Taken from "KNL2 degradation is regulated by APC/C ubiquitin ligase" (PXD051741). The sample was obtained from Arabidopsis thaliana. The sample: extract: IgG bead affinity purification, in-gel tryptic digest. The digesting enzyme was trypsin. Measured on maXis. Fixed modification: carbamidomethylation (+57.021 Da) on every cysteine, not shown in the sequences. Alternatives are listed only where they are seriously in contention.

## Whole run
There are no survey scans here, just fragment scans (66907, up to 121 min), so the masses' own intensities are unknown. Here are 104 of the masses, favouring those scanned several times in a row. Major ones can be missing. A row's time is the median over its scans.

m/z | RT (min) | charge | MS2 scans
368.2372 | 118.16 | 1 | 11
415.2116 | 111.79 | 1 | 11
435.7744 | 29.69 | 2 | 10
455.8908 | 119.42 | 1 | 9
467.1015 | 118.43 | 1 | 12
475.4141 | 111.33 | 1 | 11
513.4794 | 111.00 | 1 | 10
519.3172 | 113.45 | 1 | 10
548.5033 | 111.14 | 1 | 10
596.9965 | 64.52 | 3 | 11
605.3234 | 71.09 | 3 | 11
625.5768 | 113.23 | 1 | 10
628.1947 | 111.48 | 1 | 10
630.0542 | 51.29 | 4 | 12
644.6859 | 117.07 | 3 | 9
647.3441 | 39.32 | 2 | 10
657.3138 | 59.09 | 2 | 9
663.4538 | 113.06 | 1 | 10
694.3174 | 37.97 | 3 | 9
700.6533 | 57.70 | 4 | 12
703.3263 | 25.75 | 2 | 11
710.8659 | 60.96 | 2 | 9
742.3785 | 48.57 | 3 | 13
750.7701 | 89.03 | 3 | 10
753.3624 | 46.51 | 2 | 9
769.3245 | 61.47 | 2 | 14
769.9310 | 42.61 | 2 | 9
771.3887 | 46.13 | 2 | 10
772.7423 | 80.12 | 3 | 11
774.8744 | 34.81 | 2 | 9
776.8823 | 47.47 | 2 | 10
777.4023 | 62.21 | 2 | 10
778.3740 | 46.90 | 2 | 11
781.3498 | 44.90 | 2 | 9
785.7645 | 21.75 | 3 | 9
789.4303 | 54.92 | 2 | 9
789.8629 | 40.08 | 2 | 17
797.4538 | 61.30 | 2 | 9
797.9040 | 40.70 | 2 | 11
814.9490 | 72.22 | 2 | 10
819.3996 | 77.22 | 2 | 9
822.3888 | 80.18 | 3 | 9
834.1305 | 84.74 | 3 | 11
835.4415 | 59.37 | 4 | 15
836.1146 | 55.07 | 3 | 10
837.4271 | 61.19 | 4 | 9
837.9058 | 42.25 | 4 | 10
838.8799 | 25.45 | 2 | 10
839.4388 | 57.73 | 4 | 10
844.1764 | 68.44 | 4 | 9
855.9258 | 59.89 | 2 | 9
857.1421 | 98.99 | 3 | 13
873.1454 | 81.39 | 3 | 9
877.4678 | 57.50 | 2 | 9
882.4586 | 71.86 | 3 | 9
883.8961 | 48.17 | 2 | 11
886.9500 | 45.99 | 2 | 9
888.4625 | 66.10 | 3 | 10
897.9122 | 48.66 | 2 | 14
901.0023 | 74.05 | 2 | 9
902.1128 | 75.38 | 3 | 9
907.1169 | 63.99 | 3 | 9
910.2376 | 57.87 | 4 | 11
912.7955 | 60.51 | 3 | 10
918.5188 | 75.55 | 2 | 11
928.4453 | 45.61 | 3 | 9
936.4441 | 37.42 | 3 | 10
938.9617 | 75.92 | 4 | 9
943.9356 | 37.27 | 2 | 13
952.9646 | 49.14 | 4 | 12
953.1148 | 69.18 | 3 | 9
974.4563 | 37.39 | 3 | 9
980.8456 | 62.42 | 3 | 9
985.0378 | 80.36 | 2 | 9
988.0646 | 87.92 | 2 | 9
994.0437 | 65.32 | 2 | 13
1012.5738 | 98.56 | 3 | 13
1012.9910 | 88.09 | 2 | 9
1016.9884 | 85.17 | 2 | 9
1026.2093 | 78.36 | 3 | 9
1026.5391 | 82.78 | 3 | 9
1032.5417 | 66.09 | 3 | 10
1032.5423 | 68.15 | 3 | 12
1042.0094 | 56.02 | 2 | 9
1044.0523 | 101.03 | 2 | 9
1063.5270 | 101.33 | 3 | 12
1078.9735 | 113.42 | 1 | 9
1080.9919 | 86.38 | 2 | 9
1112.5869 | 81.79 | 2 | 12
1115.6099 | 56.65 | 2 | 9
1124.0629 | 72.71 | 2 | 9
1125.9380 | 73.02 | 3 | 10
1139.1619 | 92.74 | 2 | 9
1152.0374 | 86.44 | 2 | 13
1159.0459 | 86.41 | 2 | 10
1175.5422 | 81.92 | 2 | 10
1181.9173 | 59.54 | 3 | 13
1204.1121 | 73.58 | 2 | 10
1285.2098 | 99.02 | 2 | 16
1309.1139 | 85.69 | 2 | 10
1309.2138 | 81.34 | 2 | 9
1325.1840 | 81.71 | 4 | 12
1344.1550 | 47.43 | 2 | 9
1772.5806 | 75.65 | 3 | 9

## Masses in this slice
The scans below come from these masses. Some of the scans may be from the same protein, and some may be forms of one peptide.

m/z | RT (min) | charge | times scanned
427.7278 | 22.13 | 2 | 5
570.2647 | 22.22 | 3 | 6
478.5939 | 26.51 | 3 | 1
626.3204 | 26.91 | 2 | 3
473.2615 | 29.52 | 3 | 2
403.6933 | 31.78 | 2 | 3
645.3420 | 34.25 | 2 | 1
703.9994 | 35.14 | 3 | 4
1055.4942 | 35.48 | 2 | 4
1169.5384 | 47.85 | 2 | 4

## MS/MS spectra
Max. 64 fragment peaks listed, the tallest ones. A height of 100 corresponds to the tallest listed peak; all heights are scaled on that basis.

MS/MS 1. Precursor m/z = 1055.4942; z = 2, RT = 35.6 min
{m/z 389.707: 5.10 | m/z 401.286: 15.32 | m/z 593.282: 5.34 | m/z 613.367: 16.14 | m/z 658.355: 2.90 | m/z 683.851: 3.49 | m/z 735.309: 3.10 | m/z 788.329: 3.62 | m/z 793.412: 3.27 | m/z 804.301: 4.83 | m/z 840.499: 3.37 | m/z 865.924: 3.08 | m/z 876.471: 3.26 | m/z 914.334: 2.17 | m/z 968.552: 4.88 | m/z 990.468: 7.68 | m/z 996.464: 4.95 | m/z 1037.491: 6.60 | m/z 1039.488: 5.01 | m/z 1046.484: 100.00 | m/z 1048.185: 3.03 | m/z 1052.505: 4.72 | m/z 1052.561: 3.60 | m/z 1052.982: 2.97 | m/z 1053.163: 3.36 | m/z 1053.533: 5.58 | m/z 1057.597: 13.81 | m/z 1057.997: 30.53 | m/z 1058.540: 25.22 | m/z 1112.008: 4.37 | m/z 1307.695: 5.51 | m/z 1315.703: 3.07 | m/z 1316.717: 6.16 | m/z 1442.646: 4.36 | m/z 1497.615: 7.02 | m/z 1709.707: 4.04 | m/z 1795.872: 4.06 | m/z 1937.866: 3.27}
Fragment assignments:
- precursor-H2O^2, 1046.484
- y5, 613.367
- y3, 401.286
- b13, 1497.615
- y8, 968.552
- b7, 804.301
- b15, 1709.707
- y7, 840.499
Possible sequences:
* ESQQESDSNHQNLPDLIR - 0.90

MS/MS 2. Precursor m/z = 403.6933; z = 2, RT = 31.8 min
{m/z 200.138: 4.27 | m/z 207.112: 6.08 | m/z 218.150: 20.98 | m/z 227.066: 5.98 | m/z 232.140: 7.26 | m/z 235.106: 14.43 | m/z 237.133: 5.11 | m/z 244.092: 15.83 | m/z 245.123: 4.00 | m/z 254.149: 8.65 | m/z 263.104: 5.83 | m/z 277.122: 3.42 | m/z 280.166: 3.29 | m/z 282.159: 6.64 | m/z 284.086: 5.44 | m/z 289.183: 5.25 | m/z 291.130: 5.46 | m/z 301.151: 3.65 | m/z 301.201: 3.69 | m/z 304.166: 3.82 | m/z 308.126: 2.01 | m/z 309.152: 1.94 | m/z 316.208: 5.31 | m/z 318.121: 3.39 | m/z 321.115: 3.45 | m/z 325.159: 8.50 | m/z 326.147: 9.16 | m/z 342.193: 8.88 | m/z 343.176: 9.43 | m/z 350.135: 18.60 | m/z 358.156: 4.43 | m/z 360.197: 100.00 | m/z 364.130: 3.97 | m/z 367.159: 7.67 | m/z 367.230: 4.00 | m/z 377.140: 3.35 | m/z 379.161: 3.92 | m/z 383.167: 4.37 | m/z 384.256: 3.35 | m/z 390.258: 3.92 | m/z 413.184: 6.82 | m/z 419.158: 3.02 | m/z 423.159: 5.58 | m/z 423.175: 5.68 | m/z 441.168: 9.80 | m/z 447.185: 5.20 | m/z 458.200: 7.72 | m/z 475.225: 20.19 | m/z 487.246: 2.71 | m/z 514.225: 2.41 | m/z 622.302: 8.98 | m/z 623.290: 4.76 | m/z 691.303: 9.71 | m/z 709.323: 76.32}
Fragment assignments:
- y3, 360.197
- y6, 709.323
- y4, 475.225
- int SFD, 350.135
- int DQ, 244.092
- int SF, 235.106
- y3-NH3, 343.176
- y4-NH3, 458.200
- y2, 232.140
- int SF-CO, 207.112
- b4, 447.185
- a3, 304.166
Possible sequences:
* PSFDQGR - 0.99

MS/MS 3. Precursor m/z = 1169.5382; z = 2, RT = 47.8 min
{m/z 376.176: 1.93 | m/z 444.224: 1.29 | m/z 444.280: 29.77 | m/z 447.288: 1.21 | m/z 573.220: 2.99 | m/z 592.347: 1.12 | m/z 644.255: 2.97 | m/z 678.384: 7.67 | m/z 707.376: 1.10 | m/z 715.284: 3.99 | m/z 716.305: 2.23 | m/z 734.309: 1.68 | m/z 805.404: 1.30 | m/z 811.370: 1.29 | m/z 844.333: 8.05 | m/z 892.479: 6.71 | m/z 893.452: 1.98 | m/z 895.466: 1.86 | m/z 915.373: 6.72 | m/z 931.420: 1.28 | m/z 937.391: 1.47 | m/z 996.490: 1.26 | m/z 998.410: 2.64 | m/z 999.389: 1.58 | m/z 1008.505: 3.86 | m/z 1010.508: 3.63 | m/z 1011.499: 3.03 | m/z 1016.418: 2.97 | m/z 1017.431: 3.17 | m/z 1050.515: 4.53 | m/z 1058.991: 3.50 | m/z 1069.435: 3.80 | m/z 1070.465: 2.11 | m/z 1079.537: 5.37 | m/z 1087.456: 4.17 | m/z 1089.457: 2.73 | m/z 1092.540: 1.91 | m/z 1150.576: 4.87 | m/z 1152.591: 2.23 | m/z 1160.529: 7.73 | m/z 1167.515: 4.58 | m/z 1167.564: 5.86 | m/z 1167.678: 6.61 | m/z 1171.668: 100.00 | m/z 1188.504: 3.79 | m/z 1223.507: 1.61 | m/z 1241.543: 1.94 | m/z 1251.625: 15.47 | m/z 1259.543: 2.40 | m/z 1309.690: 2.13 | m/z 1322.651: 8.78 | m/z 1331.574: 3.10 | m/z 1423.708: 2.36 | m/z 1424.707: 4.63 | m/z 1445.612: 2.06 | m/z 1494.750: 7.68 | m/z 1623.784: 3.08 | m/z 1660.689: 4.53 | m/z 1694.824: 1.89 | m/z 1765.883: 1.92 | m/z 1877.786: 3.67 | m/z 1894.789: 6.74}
Fragment assignments:
- y4, 444.280
- y12, 1251.625
- y13, 1322.651
- b8, 844.333
- precursor-H2O^2, 1160.529
- y15, 1494.750
- y6, 678.384
- b19, 1894.789
- b9, 915.373
- y10, 1079.537
- y11, 1150.576
- b17, 1660.689
- b11, 1087.456
- b7, 715.284
- y9, 1008.505
- b11-H2O, 1069.435
- b12, 1188.504
- b19-NH3, 1877.786
- y16, 1623.784
- b5, 573.220
- b6, 644.255
- b10, 1016.418
- b10-H2O, 998.410
- b13, 1259.543
- y14, 1423.708
- b15, 1445.612
- b13-H2O, 1241.543
- y18, 1765.883
- y17, 1694.824
- b10-NH3, 999.389
Possible sequences:
* ADEEQAAEATATAADSQSFPSLK - 0.99

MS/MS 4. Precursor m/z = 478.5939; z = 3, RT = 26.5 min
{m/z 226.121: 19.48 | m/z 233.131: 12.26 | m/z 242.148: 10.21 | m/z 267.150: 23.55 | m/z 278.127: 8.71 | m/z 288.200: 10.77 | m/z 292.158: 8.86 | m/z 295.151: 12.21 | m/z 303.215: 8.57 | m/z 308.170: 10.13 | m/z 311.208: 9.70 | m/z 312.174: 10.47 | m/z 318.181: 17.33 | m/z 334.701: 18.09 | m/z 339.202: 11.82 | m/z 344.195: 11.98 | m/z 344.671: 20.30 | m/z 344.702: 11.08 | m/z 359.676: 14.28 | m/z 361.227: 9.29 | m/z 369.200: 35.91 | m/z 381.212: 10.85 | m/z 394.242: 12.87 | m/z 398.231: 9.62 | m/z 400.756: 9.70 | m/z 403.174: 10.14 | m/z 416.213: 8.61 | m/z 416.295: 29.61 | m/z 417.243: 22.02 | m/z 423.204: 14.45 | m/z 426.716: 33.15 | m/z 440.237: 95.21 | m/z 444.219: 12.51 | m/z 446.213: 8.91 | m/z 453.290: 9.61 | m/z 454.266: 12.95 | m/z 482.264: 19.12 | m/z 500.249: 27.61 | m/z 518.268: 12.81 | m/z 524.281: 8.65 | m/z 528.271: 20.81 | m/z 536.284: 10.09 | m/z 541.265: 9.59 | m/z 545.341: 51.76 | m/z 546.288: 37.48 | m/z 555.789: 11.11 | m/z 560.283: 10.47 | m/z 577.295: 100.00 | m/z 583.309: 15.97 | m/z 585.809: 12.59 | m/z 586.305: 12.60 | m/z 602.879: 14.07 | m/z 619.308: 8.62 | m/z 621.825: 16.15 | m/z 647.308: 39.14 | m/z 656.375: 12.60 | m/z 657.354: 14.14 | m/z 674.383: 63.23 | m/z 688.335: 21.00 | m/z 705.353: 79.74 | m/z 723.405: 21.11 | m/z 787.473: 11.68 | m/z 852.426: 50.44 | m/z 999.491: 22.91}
Fragment assignments:
- y5, 674.383
- y4, 545.341
- b5, 647.308
- y3, 416.295
- b4-H2O, 500.249
- b5-CH4SO, 583.309
- y5-NH3, 657.354
- b4-CH4SO, 454.266
- y6^2, 394.242
- b4, 518.268
- y5-H2O, 656.375
- a2, 233.131
- y6, 787.473
- a3, 361.227
- y2, 303.215
Possible sequences:
* M[+15.9949]LKEEIEELRK - 0.99

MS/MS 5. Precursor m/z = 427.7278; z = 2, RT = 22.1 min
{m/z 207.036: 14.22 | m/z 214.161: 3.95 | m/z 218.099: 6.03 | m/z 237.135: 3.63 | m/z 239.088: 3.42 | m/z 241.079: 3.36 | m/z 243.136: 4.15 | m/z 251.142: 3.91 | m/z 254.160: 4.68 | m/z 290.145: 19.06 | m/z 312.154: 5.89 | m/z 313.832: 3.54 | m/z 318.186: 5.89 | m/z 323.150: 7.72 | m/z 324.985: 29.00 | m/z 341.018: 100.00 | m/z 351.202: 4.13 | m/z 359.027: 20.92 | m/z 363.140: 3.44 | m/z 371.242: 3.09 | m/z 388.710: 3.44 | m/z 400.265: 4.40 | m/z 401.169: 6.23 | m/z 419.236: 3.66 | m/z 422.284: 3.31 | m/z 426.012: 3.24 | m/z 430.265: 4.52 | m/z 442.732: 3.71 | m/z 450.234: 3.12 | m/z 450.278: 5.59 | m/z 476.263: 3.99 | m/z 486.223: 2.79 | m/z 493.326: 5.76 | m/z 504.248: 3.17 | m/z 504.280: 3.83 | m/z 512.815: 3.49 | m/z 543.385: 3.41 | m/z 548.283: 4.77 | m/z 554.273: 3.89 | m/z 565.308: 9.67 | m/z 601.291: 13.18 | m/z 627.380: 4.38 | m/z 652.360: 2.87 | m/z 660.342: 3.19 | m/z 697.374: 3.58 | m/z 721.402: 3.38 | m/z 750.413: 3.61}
Fragment assignments:
- y2, 290.145
- y5, 601.291
- b5, 565.308
- b4, 450.278
- b5-NH3, 548.283
- b2, 254.160
- b2-NH3, 237.135
- a4, 422.284
Possible sequences:
* PRPVDDR - 0.90

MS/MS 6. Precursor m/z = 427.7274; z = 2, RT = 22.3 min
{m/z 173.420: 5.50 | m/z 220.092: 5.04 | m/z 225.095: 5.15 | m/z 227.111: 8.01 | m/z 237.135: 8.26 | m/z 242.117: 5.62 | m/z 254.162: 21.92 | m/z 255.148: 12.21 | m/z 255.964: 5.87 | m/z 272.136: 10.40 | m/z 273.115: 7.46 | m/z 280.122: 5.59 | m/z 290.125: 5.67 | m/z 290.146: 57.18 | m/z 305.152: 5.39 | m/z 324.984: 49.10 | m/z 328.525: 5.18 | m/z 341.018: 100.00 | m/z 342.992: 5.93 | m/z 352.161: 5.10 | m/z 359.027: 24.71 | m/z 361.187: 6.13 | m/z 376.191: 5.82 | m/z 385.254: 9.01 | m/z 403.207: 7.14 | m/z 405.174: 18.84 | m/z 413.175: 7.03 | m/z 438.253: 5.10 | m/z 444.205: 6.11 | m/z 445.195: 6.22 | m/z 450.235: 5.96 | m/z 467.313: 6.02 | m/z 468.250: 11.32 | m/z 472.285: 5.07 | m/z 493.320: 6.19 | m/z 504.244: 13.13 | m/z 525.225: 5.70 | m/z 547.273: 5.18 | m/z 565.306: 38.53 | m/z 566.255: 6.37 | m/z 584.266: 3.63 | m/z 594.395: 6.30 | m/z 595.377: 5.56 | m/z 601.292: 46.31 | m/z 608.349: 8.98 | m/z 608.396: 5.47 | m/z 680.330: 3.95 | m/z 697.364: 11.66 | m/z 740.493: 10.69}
The same precursor as scan 5 and at about the same time. Recurring here: that scan's b2, b5, y2 and y5.
Fragment assignments:
- y2, 290.146
- y5, 601.292
- b5, 565.306
- b2, 254.162
- y3, 405.174
- y4, 504.244
- y2-H2O, 272.136
- b2-NH3, 237.135
- y2-NH3, 273.115
- b6, 680.330
- y5-NH3, 584.266
Possible sequences:
* PRPVDDR - 0.98

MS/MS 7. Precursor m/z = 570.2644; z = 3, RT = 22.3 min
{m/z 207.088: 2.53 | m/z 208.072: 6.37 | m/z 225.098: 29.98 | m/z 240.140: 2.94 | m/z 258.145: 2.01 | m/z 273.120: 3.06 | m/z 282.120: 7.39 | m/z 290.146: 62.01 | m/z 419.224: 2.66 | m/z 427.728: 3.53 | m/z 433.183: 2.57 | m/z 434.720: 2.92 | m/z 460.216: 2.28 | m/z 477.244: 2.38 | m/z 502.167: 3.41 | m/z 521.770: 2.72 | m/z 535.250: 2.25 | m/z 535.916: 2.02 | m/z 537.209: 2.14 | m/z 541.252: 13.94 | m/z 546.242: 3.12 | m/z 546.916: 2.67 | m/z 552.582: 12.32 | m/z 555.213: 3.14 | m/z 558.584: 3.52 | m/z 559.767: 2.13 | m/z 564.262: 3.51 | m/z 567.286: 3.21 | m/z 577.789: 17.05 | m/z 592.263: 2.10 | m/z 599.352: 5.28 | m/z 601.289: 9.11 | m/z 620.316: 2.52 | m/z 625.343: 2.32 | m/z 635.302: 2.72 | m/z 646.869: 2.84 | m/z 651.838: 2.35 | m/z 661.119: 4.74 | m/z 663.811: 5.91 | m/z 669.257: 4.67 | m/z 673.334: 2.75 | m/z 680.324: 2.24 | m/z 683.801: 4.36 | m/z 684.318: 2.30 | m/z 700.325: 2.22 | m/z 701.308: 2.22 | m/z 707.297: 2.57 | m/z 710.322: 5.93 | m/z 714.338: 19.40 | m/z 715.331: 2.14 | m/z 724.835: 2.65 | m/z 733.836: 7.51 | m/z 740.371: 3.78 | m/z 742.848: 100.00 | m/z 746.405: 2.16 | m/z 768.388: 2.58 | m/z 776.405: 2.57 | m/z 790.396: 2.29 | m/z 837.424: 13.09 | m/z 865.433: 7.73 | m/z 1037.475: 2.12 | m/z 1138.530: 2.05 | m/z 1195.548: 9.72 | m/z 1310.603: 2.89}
Fragment assignments:
- y13^2, 742.848
- y2, 290.146
- b2, 225.098
- y12^2, 714.338
- y9^2, 577.789
- y14^3, 541.252
- y7-NH3, 837.424
- y5, 601.289
- y13-H2O^2, 733.836
- b3, 282.120
- b13^2, 710.322
- y11^2, 663.811
- b7, 669.257
- y6-NH3, 740.371
- y7^2, 427.728
- precursor-H2O^3, 564.262
- b6, 555.213
- b10-NH3^2, 546.242
- y2-NH3, 273.120
- y10^2, 635.302
- b2-H2O, 207.088
- b6-H2O, 537.209
Possible sequences:
* SHGTGDNWPRPVDDR - 0.99

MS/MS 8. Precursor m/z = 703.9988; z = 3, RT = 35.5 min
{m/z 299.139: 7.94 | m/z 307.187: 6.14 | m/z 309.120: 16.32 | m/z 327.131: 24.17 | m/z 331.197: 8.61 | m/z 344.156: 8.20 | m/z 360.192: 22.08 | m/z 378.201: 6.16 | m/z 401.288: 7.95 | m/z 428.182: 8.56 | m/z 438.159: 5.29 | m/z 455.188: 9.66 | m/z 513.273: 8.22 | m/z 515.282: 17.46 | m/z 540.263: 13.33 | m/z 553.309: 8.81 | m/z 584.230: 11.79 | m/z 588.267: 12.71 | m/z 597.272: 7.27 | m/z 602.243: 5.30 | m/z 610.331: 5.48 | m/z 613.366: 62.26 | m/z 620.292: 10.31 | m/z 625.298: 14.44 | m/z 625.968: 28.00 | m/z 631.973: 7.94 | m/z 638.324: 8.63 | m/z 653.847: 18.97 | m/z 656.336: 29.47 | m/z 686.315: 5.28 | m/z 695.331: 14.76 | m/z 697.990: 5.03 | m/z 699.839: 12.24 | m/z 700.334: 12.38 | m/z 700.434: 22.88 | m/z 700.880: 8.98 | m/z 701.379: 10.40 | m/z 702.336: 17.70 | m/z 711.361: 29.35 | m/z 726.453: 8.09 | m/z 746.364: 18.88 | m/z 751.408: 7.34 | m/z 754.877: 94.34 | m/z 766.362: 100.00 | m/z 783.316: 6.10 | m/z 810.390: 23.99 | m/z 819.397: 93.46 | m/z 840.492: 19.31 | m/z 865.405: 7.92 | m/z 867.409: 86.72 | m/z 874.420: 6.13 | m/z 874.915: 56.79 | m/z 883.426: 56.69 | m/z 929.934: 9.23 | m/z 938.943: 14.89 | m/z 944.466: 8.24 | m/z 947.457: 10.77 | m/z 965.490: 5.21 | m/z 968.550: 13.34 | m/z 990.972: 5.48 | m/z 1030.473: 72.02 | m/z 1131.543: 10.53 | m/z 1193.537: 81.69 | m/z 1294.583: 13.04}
The same neutral mass as scan 1, in a different charge state and at about the same time. Recurring here: scan 1's y3, y5, y7 and y8.
Fragment assignments:
- y13^2, 754.877
- y14^2, 819.397
- y5, 613.366
- y15-NH3^2, 874.915
- y15^2, 883.426
- y12^2, 711.361
- b3-H2O, 327.131
- y14-H2O^2, 810.390
- y7, 840.492
- y11^2, 653.847
- y13-NH3^2, 746.364
- y16-NH3^2, 938.943
- y8, 968.550
- b5-H2O, 584.230
- y16^2, 947.457
- b4-H2O, 455.188
- y9^2, 553.309
- int SQQ, 344.156
- y6, 726.453
- y3, 401.288
- y16^3, 631.973
- y5^2, 307.187
- y15-H2O^2, 874.420
- y10^2, 610.331
- y17^2, 990.972
- b5, 602.243
- precursor-H2O^3, 697.990
Possible sequences:
* ESQQESDSNHQNLPDLIR - 0.99
Probable second peptide in the scan: LTYYTPEYETK (2+, m/z 704.33): b3 378.201, y4 540.263, y6 766.362, y7 867.409, y8 1030.473, y9 1193.537, y10 1294.583

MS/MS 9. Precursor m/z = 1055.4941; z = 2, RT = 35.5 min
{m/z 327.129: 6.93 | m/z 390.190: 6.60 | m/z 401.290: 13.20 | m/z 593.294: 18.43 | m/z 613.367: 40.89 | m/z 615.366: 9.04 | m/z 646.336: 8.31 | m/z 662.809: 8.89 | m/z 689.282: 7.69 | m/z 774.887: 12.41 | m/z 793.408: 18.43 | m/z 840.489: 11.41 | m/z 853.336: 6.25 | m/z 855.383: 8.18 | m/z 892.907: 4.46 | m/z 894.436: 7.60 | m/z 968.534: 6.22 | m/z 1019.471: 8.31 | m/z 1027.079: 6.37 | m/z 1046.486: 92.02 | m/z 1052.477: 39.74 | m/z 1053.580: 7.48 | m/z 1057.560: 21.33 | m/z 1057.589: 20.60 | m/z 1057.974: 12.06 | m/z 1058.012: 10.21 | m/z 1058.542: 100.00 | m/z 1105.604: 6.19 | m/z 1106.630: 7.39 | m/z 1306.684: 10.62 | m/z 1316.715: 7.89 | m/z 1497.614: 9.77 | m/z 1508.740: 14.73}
The same precursor as scan 1 and at about the same time. Shared peaks include that scan's b13, y3, y5, y7 and y8.
Fragment assignments:
- precursor-H2O^2, 1046.486
- y5, 613.367
- y13, 1508.740
- y3, 401.290
- y7, 840.489
- y11, 1306.684
- b13, 1497.614
- b6, 689.282
- b3-H2O, 327.129
- y8, 968.534
- y9, 1105.604
Possible sequences:
* ESQQESDSNHQNLPDLIR - 0.90

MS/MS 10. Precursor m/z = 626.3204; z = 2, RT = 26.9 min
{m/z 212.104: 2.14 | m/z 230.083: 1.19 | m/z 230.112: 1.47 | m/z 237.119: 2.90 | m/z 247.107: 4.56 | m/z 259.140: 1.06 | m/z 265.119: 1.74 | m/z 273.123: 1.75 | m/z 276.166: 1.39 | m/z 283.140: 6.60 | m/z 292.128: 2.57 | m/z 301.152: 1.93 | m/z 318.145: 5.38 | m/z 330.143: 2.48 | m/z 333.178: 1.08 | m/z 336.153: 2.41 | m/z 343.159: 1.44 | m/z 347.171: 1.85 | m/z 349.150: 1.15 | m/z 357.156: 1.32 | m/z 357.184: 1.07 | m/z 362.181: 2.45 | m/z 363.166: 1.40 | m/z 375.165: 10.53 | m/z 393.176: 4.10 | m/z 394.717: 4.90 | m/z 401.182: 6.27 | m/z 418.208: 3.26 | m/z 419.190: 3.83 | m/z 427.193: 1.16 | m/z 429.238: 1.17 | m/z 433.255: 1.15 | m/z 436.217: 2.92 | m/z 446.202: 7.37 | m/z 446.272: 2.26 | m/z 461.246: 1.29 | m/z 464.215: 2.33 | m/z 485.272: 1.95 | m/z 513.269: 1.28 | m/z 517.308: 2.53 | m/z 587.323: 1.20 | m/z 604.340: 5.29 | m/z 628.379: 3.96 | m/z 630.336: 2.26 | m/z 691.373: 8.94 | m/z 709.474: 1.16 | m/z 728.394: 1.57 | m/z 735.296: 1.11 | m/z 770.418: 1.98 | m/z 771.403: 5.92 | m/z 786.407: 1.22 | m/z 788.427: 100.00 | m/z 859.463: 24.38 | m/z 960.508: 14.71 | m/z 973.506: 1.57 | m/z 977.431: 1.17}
Fragment assignments:
- y8, 788.427
- y9, 859.463
- y10, 960.508
- b4-H2O, 375.165
- y7, 691.373
- b5-H2O, 446.202
- y8-NH3, 771.403
- int AYT-H2O, 318.145
- y6, 604.340
- y8^2, 394.717
- int YT-H2O, 247.107
- b4, 393.176
- a5, 436.217
- b3, 292.128
- y5, 517.308
- int AYT, 336.153
- b5, 464.215
- y4, 446.272
- y8-H2O, 770.418
- int YT, 265.119
- int APSS, 343.159
- y2, 276.166
- int PSSAGL, 513.269
- y2-NH3, 259.140
Possible sequences:
* GAYTAPSSAGLTR - 0.99

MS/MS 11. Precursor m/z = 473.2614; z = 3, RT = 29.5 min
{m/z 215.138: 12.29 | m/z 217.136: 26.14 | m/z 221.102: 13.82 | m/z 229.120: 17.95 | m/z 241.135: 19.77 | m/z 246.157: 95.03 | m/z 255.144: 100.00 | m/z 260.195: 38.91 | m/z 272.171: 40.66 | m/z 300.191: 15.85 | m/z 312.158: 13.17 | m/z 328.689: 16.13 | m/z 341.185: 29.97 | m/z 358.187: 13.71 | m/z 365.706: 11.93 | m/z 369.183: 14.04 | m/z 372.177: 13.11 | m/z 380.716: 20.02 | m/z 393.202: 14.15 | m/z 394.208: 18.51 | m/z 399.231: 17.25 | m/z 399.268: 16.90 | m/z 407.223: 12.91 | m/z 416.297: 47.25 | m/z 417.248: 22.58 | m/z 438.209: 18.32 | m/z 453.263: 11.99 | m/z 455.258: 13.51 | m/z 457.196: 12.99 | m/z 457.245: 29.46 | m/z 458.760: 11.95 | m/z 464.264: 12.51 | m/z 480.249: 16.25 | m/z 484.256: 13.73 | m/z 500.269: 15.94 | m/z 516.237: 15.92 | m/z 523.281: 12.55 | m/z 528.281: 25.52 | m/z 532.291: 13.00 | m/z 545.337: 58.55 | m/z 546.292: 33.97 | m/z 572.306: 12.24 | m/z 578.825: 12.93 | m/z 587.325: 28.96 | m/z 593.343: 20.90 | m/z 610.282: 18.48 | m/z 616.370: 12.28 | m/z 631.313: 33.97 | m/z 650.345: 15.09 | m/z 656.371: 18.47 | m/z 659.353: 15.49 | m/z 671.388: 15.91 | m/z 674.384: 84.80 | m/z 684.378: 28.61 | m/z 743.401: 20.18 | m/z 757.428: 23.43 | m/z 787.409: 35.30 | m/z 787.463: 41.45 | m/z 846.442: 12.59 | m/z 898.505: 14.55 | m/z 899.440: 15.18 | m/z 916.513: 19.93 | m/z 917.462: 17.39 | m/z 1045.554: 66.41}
Against scan 4, this peptide measures about 16.00 Da lighter. Recurring here: scan 4's y3, y4, y5 and y6. Moved by the same mass: that scan's b5 to 631.313.
Fragment assignments:
- y5, 674.384
- y8, 1045.554
- y4, 545.337
- y3, 416.297
- y6, 787.463
- b5, 631.313
- y9^2, 587.325
- a2, 217.136
- int EELR, 528.281
- y7, 916.513
- y5-H2O, 656.371
- y3-NH3, 399.268
- y5-H2O^2, 328.689
- int LKEE, 500.269
- y7-H2O, 898.505
- b4-H2O, 484.256
- int EEI, 372.177
- y8^2, 523.281
- y7^2, 458.760
Possible sequences:
* MLKEEIEELRK - 0.99

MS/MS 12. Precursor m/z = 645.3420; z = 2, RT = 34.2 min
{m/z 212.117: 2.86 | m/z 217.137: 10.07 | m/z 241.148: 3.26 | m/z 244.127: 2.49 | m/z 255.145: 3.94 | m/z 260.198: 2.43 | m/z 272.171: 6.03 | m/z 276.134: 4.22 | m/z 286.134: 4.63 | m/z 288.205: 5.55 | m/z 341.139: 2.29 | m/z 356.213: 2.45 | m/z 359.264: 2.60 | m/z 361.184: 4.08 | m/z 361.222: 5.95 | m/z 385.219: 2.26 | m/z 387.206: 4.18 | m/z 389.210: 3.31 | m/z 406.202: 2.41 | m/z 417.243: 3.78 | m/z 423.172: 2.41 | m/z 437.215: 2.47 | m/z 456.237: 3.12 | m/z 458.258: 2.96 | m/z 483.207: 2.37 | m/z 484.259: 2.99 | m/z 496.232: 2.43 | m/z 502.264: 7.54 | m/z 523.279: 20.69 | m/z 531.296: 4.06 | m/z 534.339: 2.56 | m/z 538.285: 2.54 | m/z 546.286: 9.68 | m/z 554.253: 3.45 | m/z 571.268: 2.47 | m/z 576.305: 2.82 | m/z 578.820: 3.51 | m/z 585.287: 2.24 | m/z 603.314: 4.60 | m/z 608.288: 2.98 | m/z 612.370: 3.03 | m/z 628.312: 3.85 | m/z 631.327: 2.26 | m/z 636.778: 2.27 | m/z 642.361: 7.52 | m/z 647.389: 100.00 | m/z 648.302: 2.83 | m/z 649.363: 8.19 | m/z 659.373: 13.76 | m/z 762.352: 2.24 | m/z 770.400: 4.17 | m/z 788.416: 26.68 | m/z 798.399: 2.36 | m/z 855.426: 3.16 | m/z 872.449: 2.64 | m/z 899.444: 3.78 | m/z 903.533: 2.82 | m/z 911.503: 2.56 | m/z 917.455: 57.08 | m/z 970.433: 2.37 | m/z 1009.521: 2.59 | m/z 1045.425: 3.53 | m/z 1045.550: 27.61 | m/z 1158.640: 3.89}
Relative to scan 11, the neutral mass is about 128.09 Da lighter. Shifted by that mass: scan 11's y3 to 288.205 (y2 here), y4 to 417.243 (y3 here), y5 to 546.286 (y4 here), y6 to 659.373 (y5 here), y7 to 788.416 (y6 here).
Fragment assignments:
- y7, 917.455
- y8, 1045.550
- y6, 788.416
- y8^2, 523.279
- y5, 659.373
- a2, 217.137
- y4, 546.286
- b4, 502.264
- y2, 288.205
- y6-H2O, 770.400
- y9, 1158.640
- y3, 417.243
- y7-H2O, 899.444
- b7-H2O, 855.426
- b4-H2O, 484.259
- b7^2, 437.215
Possible sequences:
* MLKEEIEELR - 0.99

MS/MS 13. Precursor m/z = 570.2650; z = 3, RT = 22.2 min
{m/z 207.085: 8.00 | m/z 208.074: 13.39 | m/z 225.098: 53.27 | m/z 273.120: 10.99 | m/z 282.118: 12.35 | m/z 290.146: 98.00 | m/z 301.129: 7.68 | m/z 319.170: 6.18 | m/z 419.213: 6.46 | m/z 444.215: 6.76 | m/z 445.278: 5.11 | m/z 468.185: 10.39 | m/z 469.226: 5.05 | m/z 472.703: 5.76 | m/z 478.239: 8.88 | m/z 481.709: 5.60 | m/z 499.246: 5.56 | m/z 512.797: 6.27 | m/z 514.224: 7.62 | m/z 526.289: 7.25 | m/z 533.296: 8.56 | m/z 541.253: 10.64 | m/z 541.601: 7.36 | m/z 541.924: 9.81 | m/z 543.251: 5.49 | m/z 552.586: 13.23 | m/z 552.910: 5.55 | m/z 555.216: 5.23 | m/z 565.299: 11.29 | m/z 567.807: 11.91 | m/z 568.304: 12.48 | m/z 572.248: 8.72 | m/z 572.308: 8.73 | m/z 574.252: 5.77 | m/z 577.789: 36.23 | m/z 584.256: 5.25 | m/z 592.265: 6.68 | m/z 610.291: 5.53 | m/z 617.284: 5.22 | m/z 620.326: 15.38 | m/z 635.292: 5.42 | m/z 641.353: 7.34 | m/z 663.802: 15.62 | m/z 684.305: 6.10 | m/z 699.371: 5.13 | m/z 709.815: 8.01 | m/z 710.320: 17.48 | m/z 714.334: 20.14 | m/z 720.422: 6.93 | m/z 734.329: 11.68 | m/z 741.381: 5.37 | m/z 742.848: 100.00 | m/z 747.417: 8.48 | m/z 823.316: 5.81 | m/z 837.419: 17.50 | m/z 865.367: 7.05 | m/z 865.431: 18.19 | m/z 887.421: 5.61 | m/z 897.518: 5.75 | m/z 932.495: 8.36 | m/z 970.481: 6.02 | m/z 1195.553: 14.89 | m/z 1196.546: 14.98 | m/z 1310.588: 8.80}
Same precursor as scan 7 and at about the same time. Recurring here: that scan's b13^2, y2, y9^2, y10^2, y11^2, y12^2, y13^2 and y14^3.
Fragment assignments:
- y13^2, 742.848
- y2, 290.146
- b2, 225.098
- y9^2, 577.789
- y12^2, 714.334
- y7-NH3, 837.419
- b13^2, 710.320
- y11^2, 663.802
- b3, 282.118
- y13-NH3^2, 734.329
- y2-NH3, 273.120
- y14^3, 541.253
- b9-NH3^2, 468.185
- b2-H2O, 207.085
- int NW, 301.129
- y7-NH3^2, 419.213
- y10^2, 635.292
- b6, 555.216
Possible sequences:
* SHGTGDNWPRPVDDR - 0.90

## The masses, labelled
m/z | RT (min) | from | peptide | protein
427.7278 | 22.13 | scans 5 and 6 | PRPVDDR | EIF4B2
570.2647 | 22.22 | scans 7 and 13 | SHGTGDNWPRPVDDR | EIF4B2
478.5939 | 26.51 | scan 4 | M[+15.9949]LKEEIEELRK | EIF4B2 (or a close relative)
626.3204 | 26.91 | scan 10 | GAYTAPSSAGLTR | EIF4B2
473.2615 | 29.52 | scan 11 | MLKEEIEELRK | EIF4B2 (or a close relative)
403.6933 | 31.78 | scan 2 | PSFDQGR | EIF4B2 (or a close relative)
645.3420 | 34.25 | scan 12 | MLKEEIEELR | EIF4B2 (or a close relative)
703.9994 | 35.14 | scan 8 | ESQQESDSNHQNLPDLIR | EIF4B2
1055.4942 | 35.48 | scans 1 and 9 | ESQQESDSNHQNLPDLIR | EIF4B2
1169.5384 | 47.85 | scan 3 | ADEEQAAEATATAADSQSFPSLK | EIF4B2

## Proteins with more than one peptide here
- Scans 1, 2, 3, 4, 5, 6, 7, 8, 9, 10, 11, 12 and 13: 8 peptides of Eukaryotic translation initiation factor 4B2 (EIF4B2, Q9SAD7). These scans cover residues 18-40, 62-74, 174-180, 405-415, 429-446 and 508-522 of its 549 residues. 3 of the peptides could also come from a close relative.